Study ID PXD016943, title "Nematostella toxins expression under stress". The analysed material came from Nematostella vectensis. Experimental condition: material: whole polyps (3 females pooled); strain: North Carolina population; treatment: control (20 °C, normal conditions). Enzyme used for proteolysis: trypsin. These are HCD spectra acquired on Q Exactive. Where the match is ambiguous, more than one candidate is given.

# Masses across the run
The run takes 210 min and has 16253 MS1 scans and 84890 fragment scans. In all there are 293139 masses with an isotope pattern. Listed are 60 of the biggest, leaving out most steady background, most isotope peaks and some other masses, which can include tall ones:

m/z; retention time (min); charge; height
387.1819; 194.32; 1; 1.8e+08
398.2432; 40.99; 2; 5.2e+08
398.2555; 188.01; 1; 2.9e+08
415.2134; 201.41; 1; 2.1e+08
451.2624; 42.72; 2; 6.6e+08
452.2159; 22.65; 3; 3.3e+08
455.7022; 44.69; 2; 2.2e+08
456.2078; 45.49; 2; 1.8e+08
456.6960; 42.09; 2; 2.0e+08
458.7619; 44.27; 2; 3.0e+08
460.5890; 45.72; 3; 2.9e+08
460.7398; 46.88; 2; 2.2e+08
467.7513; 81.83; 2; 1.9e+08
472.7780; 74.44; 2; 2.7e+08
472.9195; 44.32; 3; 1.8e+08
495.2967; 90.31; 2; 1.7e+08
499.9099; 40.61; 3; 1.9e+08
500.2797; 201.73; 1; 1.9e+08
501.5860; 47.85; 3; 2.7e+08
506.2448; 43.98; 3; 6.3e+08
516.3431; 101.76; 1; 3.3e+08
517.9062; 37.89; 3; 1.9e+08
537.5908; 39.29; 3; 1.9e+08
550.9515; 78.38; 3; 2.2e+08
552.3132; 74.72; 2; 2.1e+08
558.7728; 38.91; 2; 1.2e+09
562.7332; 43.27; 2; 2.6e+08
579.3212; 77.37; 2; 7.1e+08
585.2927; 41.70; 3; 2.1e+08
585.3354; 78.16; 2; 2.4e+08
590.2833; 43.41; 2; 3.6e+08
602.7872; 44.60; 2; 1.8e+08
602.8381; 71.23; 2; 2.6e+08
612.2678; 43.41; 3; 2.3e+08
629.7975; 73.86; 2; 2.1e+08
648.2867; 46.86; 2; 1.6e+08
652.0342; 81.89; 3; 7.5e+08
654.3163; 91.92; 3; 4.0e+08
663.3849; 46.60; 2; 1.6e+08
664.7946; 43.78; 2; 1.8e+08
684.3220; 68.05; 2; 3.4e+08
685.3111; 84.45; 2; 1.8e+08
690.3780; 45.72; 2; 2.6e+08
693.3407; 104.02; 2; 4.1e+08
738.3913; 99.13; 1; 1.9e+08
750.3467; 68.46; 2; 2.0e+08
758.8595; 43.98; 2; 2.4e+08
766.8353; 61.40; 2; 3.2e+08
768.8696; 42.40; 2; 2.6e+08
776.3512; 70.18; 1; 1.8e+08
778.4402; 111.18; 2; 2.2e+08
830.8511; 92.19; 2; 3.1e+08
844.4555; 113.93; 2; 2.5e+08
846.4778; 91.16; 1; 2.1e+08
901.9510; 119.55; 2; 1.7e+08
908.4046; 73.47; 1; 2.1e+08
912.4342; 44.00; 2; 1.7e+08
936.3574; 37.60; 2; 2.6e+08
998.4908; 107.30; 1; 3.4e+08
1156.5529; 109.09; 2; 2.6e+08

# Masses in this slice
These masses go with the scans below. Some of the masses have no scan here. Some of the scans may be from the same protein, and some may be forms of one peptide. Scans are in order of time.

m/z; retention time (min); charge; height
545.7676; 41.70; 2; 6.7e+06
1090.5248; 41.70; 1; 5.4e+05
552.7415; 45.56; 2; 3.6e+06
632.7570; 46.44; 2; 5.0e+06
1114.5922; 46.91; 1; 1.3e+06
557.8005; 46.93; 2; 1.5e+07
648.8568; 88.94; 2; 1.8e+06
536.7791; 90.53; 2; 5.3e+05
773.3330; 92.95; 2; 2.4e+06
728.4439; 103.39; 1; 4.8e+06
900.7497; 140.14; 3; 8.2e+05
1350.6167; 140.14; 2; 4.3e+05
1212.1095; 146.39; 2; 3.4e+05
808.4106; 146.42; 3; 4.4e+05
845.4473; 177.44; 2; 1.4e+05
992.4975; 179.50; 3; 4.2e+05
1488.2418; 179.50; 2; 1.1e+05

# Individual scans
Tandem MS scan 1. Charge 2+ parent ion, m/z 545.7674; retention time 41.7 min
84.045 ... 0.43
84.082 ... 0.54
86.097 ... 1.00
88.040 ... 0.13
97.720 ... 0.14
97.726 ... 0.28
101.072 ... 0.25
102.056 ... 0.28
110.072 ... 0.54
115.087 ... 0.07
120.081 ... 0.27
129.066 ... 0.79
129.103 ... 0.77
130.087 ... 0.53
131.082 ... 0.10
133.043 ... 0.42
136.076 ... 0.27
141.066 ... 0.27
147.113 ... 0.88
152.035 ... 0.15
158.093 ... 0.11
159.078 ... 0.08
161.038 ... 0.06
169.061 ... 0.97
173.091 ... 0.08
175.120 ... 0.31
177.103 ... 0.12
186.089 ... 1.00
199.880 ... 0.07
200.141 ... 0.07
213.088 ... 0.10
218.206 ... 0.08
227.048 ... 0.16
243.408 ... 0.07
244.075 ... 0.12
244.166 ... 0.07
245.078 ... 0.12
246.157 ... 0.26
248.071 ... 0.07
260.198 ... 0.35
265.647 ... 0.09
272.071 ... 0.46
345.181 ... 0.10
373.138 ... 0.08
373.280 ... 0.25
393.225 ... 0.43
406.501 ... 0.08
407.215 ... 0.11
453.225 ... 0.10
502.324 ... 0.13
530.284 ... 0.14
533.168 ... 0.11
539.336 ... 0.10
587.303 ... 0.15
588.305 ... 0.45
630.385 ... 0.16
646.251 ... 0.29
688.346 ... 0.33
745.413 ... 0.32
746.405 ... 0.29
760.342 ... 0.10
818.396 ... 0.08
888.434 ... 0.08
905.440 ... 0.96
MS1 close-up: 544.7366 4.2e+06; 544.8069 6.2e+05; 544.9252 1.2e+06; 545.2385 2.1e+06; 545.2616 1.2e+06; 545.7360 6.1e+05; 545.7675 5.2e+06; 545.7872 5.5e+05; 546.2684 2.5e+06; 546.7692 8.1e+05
Candidates:
1. GQC(cam)DQELIK (prob. 99%)
From: Clathrin heavy chain (NEMVEDRAFT_v1g163153, A7RVC0)
Peak labels:
- 84.045: immonium E-H2O
- 84.082: immonium K-NH3
- 86.097: immonium L/I
- 88.040: immonium D
- 101.072: immonium Q
- 102.056: immonium E
- 129.103: y1-H2O
- 130.087: y1-NH3
- 133.043: immonium C(cam)
- 147.113: y1
- 158.093: a2
- 169.061: b2-NH3
- 186.089: b2
- 260.198: y2
- 373.138: int DQE
- 373.280: y3
- 453.225: y7 2+
- 502.324: y4
- 533.168: int C(cam)DQE
- 630.385: y5
- 745.413: y6
- 905.440: y7

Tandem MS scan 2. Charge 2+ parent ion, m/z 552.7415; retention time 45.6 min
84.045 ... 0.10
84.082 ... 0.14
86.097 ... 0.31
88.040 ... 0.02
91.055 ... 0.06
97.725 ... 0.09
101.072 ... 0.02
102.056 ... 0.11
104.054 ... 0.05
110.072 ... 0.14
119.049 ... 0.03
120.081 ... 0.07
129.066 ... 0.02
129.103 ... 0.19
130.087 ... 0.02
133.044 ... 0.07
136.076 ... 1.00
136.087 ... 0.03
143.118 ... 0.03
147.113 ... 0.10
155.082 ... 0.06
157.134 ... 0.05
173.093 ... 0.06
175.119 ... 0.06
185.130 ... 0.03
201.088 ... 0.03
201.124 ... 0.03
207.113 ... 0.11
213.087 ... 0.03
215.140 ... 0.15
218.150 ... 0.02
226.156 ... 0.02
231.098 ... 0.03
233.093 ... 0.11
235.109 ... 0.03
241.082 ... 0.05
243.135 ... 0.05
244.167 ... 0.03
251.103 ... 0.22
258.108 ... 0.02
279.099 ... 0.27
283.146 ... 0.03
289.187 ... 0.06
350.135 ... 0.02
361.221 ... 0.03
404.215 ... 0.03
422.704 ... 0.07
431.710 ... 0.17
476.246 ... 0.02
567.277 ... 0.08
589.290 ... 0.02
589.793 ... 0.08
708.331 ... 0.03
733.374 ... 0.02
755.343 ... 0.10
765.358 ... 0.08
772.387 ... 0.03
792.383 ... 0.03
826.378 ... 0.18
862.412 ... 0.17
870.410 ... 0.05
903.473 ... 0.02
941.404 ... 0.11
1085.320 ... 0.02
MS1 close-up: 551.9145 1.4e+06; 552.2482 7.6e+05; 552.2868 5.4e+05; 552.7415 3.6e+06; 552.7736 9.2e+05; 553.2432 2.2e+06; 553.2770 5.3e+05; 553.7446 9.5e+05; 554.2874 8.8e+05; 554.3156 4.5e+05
Candidates:
1. YDAGMYDAAK (prob. 99%)
From: Clathrin heavy chain (NEMVEDRAFT_v1g163153, A7RVC0)
Peak labels:
- 84.082: immonium K-NH3
- 88.040: immonium D
- 101.072: int AG-CO
- 104.054: immonium M
- 129.066: int AG
- 129.103: y1-H2O
- 130.087: y1-NH3
- 136.076: immonium Y
- 147.113: y1
- 201.124: y2-NH3
- 218.150: y2
- 251.103: a2
- 258.108: int DAA
- 279.099: b2
- 289.187: y3
- 350.135: b3
- 404.215: y4
- 567.277: y5
- 755.343: y7
- 826.378: y8
- 941.404: y9

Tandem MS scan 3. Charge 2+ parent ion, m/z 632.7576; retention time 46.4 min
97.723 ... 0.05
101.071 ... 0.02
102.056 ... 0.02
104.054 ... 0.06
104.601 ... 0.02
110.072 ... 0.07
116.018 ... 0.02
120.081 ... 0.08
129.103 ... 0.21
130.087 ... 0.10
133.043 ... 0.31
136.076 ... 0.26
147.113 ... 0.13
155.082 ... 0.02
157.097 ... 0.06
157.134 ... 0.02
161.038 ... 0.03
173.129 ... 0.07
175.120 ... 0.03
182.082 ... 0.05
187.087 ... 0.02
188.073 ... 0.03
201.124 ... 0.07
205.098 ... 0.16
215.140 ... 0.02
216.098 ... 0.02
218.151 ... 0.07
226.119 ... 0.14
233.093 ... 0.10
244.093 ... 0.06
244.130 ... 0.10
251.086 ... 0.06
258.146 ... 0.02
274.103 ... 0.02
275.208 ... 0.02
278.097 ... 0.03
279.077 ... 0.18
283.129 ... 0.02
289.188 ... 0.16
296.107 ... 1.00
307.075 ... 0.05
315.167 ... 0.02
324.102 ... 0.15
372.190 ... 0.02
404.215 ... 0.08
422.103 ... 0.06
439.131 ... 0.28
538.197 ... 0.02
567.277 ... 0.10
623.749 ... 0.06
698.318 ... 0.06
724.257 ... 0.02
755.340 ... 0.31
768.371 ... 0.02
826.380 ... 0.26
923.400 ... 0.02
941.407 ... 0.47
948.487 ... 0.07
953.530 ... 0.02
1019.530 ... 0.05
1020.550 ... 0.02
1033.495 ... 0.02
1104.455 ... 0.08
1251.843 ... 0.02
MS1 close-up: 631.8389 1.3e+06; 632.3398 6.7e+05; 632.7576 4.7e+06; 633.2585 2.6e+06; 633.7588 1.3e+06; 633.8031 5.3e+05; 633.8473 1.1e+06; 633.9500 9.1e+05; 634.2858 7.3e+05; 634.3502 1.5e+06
Against scan 2, the neutral mass is about 160.03 Da heavier. Recurring here: that scan's y1, y2, y3, y4, y5, y7, y8 and y9. Shifted by that mass: that scan's b2 to 439.131 (b3 here).
Candidates:
1. C(cam)YDAGMYDAAK (prob. 99%)
From: Clathrin heavy chain (NEMVEDRAFT_v1g163153, A7RVC0)
Peak labels:
- 104.054: immonium M
- 129.103: y1-H2O
- 130.087: y1-NH3
- 133.043: a1
- 136.076: immonium Y
- 147.113: y1
- 201.124: y2-NH3
- 218.151: y2
- 244.093: int DAG
- 289.188: y3
- 296.107: a2
- 324.102: b2
- 404.215: y4
- 439.131: b3
- 567.277: y5
- 623.749: parent-H2O 2+
- 698.318: y6
- 755.340: y7
- 826.380: y8
- 923.400: y9-H2O
- 941.407: y9

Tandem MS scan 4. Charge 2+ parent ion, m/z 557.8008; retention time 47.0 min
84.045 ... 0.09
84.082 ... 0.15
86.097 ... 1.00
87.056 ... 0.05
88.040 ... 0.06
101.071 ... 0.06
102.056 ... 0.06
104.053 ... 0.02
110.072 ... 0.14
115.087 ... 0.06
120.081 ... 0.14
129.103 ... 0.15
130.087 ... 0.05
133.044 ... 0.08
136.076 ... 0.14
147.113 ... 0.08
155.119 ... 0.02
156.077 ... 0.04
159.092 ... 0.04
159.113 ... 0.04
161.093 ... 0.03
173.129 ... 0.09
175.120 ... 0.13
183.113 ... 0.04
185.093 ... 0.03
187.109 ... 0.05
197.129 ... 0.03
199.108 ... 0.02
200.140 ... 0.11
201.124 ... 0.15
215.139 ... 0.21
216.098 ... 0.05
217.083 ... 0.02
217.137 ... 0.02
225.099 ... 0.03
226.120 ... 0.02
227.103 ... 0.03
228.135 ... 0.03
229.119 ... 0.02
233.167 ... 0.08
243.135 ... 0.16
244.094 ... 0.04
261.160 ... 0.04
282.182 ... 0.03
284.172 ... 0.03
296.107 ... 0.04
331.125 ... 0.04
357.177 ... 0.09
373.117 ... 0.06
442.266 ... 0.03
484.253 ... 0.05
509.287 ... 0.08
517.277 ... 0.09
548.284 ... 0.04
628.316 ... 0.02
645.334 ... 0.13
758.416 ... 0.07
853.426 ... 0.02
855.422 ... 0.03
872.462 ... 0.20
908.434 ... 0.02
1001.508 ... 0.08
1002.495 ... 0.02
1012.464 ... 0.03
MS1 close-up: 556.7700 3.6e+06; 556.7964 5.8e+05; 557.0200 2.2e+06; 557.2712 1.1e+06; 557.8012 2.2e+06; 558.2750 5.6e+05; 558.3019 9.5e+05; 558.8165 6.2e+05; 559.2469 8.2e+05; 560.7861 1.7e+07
Candidates:
1. IENIQNLDR (prob. 99%)
From: Clathrin heavy chain (NEMVEDRAFT_v1g163153, A7RVC0)
Peak labels:
- 84.045: immonium E-H2O
- 86.097: immonium L/I
- 87.056: immonium N
- 88.040: immonium D
- 101.071: immonium Q
- 102.056: immonium E
- 175.120: y1
- 200.140: int NI-CO
- 201.124: int LD-CO
- 215.139: a2
- 216.098: int EN-CO
- 228.135: int NI
- 229.119: int LD
- 243.135: b2
- 244.094: int EN
- 357.177: b3
- 517.277: y4
- 645.334: y5
- 758.416: y6
- 872.462: y7
- 1001.508: y8

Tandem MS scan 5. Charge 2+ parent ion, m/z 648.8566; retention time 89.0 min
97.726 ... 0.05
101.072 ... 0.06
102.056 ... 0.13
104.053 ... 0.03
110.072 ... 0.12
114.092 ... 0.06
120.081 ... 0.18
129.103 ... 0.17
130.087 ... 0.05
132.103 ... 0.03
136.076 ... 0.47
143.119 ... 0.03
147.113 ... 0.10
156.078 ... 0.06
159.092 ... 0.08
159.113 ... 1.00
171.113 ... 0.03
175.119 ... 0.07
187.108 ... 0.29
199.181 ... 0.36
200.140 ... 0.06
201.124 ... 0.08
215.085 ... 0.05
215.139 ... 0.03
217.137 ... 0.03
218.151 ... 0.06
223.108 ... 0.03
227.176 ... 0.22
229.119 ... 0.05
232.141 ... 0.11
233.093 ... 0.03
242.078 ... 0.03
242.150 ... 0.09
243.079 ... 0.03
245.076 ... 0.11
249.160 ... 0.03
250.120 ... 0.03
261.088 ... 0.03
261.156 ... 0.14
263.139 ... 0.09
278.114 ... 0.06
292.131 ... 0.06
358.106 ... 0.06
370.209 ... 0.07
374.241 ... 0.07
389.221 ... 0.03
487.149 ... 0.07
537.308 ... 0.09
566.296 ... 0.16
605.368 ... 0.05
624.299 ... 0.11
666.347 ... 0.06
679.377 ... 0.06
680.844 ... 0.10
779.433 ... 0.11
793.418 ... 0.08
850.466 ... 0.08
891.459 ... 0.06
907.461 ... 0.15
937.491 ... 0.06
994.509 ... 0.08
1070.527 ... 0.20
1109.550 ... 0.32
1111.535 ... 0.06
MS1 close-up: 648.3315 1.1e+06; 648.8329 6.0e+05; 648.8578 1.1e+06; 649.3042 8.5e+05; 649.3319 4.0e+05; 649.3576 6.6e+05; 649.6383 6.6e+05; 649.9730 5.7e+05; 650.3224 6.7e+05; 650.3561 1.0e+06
Candidates:
1. LLYNNISNFAK (prob. 99%)
From: Clathrin heavy chain (NEMVEDRAFT_v1g163153, A7RVC0)
Peak labels:
- 120.081: immonium F
- 129.103: y1-H2O
- 130.087: y1-NH3
- 136.076: immonium Y
- 147.113: y1
- 199.181: a2
- 200.140: y2-H2O
- 201.124: y2-NH3
- 218.151: y2
- 227.176: b2
- 566.296: y5
- 679.377: y6
- 793.418: y7
- 907.461: y8
- 1070.527: y9

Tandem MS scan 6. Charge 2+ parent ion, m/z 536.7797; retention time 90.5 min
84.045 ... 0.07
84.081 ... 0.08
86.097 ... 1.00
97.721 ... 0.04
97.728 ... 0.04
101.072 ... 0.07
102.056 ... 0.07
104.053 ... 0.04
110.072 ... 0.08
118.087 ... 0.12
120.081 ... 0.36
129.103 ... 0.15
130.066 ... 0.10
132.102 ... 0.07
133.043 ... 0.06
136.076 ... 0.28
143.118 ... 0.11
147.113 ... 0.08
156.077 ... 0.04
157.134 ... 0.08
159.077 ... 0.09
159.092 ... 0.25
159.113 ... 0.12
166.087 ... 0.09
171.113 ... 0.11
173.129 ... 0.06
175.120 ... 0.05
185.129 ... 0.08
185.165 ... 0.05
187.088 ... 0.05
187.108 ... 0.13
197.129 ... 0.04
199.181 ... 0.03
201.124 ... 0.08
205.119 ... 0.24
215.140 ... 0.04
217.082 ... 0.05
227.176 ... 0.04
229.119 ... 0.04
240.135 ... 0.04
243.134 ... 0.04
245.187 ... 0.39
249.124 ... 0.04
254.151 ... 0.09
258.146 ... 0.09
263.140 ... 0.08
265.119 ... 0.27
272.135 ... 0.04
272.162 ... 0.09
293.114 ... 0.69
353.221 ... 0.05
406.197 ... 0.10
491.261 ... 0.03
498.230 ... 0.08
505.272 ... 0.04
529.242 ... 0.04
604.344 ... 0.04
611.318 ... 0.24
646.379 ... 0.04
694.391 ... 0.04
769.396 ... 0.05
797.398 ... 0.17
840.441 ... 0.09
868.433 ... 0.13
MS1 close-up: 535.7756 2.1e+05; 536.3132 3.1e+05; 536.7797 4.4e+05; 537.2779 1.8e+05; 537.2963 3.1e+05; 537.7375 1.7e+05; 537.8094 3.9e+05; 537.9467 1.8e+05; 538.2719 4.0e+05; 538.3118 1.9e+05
Candidates:
1. RDPELWASV (prob. 99%)
From: Clathrin heavy chain (NEMVEDRAFT_v1g163153, A7RVC0)
Peak labels:
- 84.045: immonium E-H2O
- 86.097: immonium L/I
- 102.056: immonium E
- 118.087: y1
- 159.092: immonium W
- 187.108: y2-H2O
- 205.119: y2
- 258.146: y3-H2O
- 272.135: b2
- 498.230: b4
- 611.318: b5
- 769.396: a6
- 797.398: b6
- 840.441: a7
- 868.433: b7

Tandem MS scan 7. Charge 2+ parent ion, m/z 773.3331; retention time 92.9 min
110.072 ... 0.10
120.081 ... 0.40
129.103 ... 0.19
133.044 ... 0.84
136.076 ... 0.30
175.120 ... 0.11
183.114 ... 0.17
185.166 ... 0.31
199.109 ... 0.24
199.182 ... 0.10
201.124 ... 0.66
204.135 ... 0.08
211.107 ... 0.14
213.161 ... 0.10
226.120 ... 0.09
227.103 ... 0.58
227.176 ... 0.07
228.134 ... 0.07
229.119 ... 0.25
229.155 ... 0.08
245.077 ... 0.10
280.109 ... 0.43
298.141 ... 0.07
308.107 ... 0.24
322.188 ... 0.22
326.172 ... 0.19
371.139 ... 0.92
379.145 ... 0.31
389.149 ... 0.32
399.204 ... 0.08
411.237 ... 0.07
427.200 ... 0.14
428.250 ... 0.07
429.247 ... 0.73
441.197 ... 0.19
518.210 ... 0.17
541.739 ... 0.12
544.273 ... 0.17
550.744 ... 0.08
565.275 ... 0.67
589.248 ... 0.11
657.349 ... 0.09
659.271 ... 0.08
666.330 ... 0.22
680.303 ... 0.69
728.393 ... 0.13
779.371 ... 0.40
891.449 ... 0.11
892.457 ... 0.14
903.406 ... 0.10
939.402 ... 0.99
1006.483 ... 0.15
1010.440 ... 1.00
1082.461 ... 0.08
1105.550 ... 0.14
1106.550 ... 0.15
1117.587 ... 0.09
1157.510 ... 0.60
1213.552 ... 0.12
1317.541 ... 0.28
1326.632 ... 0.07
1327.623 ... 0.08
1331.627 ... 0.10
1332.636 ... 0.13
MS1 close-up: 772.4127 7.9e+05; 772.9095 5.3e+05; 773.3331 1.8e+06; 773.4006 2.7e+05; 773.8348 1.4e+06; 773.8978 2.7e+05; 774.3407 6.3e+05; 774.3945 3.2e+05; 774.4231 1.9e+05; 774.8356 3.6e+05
Candidates:
1. EVC(cam)FAC(cam)VDGGEFR (prob. 99%)
From: Clathrin heavy chain (NEMVEDRAFT_v1g163153, A7RVC0)
Peak labels:
- 120.081: immonium F
- 133.044: immonium C(cam)
- 175.120: y1
- 201.124: a2
- 211.107: b2-H2O
- 229.119: b2
- 308.107: int C(cam)F
- 322.188: y2
- 371.139: b3-H2O
- 379.145: int C(cam)FA
- 389.149: b3
- 518.210: b4-H2O
- 565.275: y5
- 589.248: b5-H2O
- 659.271: y11 2+
- 680.303: y6
- 779.371: y7
- 939.402: y8
- 1010.440: y9
- 1157.510: y10
- 1317.541: y11

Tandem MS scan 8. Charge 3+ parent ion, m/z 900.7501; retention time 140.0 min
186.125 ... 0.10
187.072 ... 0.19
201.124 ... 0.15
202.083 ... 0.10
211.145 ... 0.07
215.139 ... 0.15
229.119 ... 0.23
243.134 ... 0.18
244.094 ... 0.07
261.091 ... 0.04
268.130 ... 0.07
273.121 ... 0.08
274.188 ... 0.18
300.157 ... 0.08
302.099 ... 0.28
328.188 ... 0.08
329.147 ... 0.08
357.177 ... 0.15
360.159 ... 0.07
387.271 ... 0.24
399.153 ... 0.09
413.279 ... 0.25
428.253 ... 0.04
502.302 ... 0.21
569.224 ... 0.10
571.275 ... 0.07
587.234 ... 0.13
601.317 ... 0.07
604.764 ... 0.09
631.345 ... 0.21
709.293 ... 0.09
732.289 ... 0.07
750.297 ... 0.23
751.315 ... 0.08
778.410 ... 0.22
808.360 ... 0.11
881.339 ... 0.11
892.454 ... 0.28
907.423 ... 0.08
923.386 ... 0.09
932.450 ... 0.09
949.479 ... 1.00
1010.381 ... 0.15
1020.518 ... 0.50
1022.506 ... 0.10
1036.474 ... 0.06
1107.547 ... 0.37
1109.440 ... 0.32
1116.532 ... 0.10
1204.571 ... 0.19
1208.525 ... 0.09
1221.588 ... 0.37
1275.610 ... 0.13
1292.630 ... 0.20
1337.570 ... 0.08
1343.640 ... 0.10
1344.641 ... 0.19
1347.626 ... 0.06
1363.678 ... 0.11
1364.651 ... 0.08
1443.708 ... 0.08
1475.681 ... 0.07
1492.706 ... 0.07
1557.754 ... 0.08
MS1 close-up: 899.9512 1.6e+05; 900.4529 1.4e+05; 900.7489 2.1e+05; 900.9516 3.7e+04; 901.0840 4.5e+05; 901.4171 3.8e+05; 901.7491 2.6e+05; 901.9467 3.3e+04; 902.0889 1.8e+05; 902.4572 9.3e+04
Candidates:
1. ADDPSTYMEVVEAANSAGNFEDLVR (prob. 99%)
From: Clathrin heavy chain (NEMVEDRAFT_v1g163153, A7RVC0)
Peak labels:
- 187.072: b2
- 201.124: int EV-CO
- 202.083: int NS
- 229.119: int EV
- 261.091: int ME
- 273.121: int ANS
- 274.188: y2
- 300.157: int VEA
- 302.099: b3
- 328.188: int EVV
- 360.159: int MEV
- 387.271: y3
- 399.153: b4
- 502.302: y4
- 569.224: b6-H2O
- 587.234: b6
- 631.345: y5
- 709.293: int PSTYME
- 732.289: b7-H2O
- 750.297: b7
- 778.410: y6
- 881.339: b8
- 892.454: y7
- 932.450: y8-NH3
- 949.479: y8
- 1010.381: b9
- 1020.518: y9
- 1107.547: y10
- 1109.440: b10
- 1204.571: y11-NH3
- 1208.525: b11
- 1221.588: y11
- 1275.610: y12-NH3
- 1292.630: y12
- 1337.570: b12
- 1363.678: y13
- 1475.681: y14-NH3
- 1492.706: y14

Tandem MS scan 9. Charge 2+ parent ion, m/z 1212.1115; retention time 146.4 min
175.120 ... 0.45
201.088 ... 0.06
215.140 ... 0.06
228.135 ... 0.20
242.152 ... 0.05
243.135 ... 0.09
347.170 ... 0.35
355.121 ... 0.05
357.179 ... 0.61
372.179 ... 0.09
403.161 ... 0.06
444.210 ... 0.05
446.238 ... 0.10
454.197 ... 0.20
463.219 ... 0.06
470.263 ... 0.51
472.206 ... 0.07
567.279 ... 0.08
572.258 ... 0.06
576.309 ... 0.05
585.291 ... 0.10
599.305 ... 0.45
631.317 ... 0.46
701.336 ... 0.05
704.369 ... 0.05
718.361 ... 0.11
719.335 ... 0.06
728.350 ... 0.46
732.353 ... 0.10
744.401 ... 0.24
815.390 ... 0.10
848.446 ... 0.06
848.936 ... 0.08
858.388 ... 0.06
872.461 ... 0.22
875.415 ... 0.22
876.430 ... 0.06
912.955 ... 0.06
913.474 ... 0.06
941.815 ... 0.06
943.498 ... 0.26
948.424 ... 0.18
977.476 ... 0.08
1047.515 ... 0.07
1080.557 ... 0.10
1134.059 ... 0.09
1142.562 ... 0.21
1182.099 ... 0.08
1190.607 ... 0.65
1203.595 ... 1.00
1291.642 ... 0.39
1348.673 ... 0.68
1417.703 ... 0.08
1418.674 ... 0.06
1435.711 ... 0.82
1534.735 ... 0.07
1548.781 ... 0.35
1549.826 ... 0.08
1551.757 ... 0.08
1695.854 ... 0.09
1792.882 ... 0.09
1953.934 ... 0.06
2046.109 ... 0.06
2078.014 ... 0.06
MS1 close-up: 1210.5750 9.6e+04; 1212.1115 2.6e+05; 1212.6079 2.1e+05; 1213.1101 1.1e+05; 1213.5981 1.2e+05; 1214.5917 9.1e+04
Candidates:
1. (carb)-LAELEEFISGPNHAQIGQVGDR (prob. 90%)
From: Clathrin heavy chain (NEMVEDRAFT_v1g163153, A7RVC0)
Peak labels:
- 175.120: y1
- 201.088: int AE
- 215.140: int EL-CO
- 228.135: b2
- 242.152: int QI
- 243.135: int EL
- 347.170: y3
- 357.179: b3
- 372.179: int ELE
- 446.238: y4
- 470.263: b4
- 599.305: b5
- 631.317: y6
- 718.361: y14 2+
- 728.350: b6
- 732.353: b13-NH3 2+
- 744.401: y7
- 848.446: y16 2+
- 872.461: y8
- 875.415: b7
- 912.955: y17 2+
- 943.498: y9
- 977.476: y18 2+
- 1080.557: y10
- 1134.059: y21 2+
- 1203.595: parent-NH3 2+
- 1291.642: y12
- 1348.673: y13
- 1417.703: y14-H2O
- 1418.674: y14-NH3
- 1435.711: y14
- 1534.735: b14-NH3
- 1548.781: y15
- 1551.757: b14
- 1695.854: y16
- 1792.882: b16
- 1953.934: y18

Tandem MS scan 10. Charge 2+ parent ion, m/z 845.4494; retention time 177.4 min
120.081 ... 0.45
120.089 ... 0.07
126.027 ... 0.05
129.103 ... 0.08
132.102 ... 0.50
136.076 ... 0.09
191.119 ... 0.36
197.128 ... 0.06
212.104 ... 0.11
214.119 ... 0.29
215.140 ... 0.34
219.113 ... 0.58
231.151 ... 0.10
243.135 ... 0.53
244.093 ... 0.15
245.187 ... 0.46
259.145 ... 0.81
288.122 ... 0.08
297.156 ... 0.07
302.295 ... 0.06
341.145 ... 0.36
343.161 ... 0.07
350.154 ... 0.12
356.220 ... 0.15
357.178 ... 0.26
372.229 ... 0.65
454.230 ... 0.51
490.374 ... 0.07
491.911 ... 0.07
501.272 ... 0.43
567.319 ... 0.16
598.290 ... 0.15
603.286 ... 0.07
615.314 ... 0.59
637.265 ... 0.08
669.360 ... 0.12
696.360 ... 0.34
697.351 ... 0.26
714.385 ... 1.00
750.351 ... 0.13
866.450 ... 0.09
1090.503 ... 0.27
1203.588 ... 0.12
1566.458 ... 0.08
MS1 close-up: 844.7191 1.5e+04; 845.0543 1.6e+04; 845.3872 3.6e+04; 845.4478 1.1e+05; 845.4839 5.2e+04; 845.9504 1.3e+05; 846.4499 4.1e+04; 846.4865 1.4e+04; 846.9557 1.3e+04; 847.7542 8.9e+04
Candidates:
1. AFMTADLPNELIELL (prob. 99%)
From: Clathrin heavy chain (NEMVEDRAFT_v1g163153, A7RVC0)
Peak labels:
- 120.081: immonium F
- 132.102: y1
- 191.119: a2
- 219.113: b2
- 245.187: y2
- 288.122: int TAD
- 341.145: int PNE
- 350.154: b3
- 356.220: y3-H2O
- 357.178: int NEL
- 454.230: int LPNE
- 637.265: b6
- 696.360: int PNELIE
- 750.351: b7

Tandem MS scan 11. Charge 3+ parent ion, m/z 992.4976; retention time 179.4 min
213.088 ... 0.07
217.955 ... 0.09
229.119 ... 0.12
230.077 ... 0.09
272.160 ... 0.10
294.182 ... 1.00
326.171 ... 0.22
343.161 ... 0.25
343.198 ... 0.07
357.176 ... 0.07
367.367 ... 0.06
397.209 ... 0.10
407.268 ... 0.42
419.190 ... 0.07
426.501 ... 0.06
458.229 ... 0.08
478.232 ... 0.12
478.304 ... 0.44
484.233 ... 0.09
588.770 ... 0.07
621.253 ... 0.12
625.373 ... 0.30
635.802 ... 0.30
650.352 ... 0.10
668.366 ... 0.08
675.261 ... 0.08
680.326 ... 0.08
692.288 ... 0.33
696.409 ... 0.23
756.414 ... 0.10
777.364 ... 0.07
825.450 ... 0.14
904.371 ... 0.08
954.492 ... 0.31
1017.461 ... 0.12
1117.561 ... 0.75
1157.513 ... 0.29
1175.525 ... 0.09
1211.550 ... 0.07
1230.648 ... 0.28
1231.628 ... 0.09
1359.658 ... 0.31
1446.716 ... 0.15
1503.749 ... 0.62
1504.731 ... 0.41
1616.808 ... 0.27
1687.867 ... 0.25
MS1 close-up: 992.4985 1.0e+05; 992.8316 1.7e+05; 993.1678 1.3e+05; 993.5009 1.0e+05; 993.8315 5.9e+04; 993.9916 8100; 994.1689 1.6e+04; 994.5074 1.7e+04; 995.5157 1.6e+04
Candidates:
1. LDNYDAPDIASIAIGSELYEEAFAIFK (prob. 99%)
From: Clathrin heavy chain (NEMVEDRAFT_v1g163153, A7RVC0)
Peak labels:
- 213.088: int PD
- 229.119: b2
- 230.077: int DN
- 272.160: int IAS
- 294.182: y2
- 326.171: int PDI
- 343.161: b3
- 343.198: int ASIA
- 397.209: int APDI
- 407.268: y3
- 419.190: int EAFA
- 478.304: y4
- 621.253: b5
- 625.373: y5
- 675.261: b6-NH3
- 692.288: b6
- 696.409: y6
- 825.450: y7
- 904.371: b8
- 954.492: y8
- 1017.461: b9
- 1117.561: y9
- 1157.513: b11-H2O
- 1175.525: b11
- 1230.648: y10
- 1359.658: b13
- 1446.716: y12
- 1503.749: y13
- 1616.808: b16
- 1687.867: y15

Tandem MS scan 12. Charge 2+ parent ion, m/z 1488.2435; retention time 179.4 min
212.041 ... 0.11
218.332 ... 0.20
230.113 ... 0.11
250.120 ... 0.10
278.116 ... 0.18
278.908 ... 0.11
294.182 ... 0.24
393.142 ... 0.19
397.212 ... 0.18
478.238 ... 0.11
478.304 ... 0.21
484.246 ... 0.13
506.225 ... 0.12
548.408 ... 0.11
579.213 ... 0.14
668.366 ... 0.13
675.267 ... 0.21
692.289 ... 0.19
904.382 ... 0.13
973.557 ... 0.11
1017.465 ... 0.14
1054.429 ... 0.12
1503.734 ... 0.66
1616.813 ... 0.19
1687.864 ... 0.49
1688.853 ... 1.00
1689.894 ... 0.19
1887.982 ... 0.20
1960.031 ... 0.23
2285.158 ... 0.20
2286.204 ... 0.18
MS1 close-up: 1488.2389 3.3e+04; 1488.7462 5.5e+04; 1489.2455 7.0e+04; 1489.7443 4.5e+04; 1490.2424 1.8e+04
Same neutral mass as scan 11, at another charge and at about the same time. Recurring here: scan 11's b6, b8, b9, y2, y4, y13 and y15.
Candidates:
1. LDNYDAPDIASIAIGSELYEEAFAIFK (prob. 90%)
From: Clathrin heavy chain (NEMVEDRAFT_v1g163153, A7RVC0)
Peak labels:
- 250.120: int NY-CO
- 278.116: int NY
- 294.182: y2
- 393.142: int DNY
- 397.212: int APDI
- 478.304: y4
- 506.225: b4
- 675.267: b6-NH3
- 692.289: b6
- 904.382: b8
- 1017.465: b9
- 1503.734: y13
- 1616.813: y14
- 1687.864: y15
- 1887.982: y17

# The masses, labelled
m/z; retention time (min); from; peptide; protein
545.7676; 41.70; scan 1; GQC(cam)DQELIK; Clathrin heavy chain (A7RVC0)
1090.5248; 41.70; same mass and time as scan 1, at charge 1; GQC(cam)DQELIK; Clathrin heavy chain (A7RVC0)
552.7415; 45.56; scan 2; YDAGMYDAAK; Clathrin heavy chain (A7RVC0)
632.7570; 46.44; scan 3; C(cam)YDAGMYDAAK; Clathrin heavy chain (A7RVC0)
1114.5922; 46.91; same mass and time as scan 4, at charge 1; IENIQNLDR; Clathrin heavy chain (A7RVC0)
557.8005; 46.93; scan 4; IENIQNLDR; Clathrin heavy chain (A7RVC0)
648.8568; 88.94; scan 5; LLYNNISNFAK; Clathrin heavy chain (A7RVC0)
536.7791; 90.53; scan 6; RDPELWASV; Clathrin heavy chain (A7RVC0)
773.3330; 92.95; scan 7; EVC(cam)FAC(cam)VDGGEFR; Clathrin heavy chain (A7RVC0)
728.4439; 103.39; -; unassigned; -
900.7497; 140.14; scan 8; ADDPSTYMEVVEAANSAGNFEDLVR; Clathrin heavy chain (A7RVC0)
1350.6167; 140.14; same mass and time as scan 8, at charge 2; ADDPSTYMEVVEAANSAGNFEDLVR; Clathrin heavy chain (A7RVC0)
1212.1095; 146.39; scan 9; (carb)-LAELEEFISGPNHAQIGQVGDR; Clathrin heavy chain (A7RVC0)
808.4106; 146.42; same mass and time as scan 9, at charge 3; (carb)-LAELEEFISGPNHAQIGQVGDR; Clathrin heavy chain (A7RVC0)
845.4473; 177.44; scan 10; AFMTADLPNELIELL; Clathrin heavy chain (A7RVC0)
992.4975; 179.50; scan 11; LDNYDAPDIASIAIGSELYEEAFAIFK; Clathrin heavy chain (A7RVC0)
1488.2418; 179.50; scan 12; LDNYDAPDIASIAIGSELYEEAFAIFK; Clathrin heavy chain (A7RVC0)

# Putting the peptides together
- Scans 1, 2, 3, 4, 5, 6, 7, 8, 9, 10, 11 and 12: 11 peptides of Clathrin heavy chain (NEMVEDRAFT_v1g163153, A7RVC0). These scans cover residues 925-933, 952-960, 995-1009, 1048-1074, 1087-1095, 1132-1156, 1184-1227 and 1256-1268 of its 1677 residues.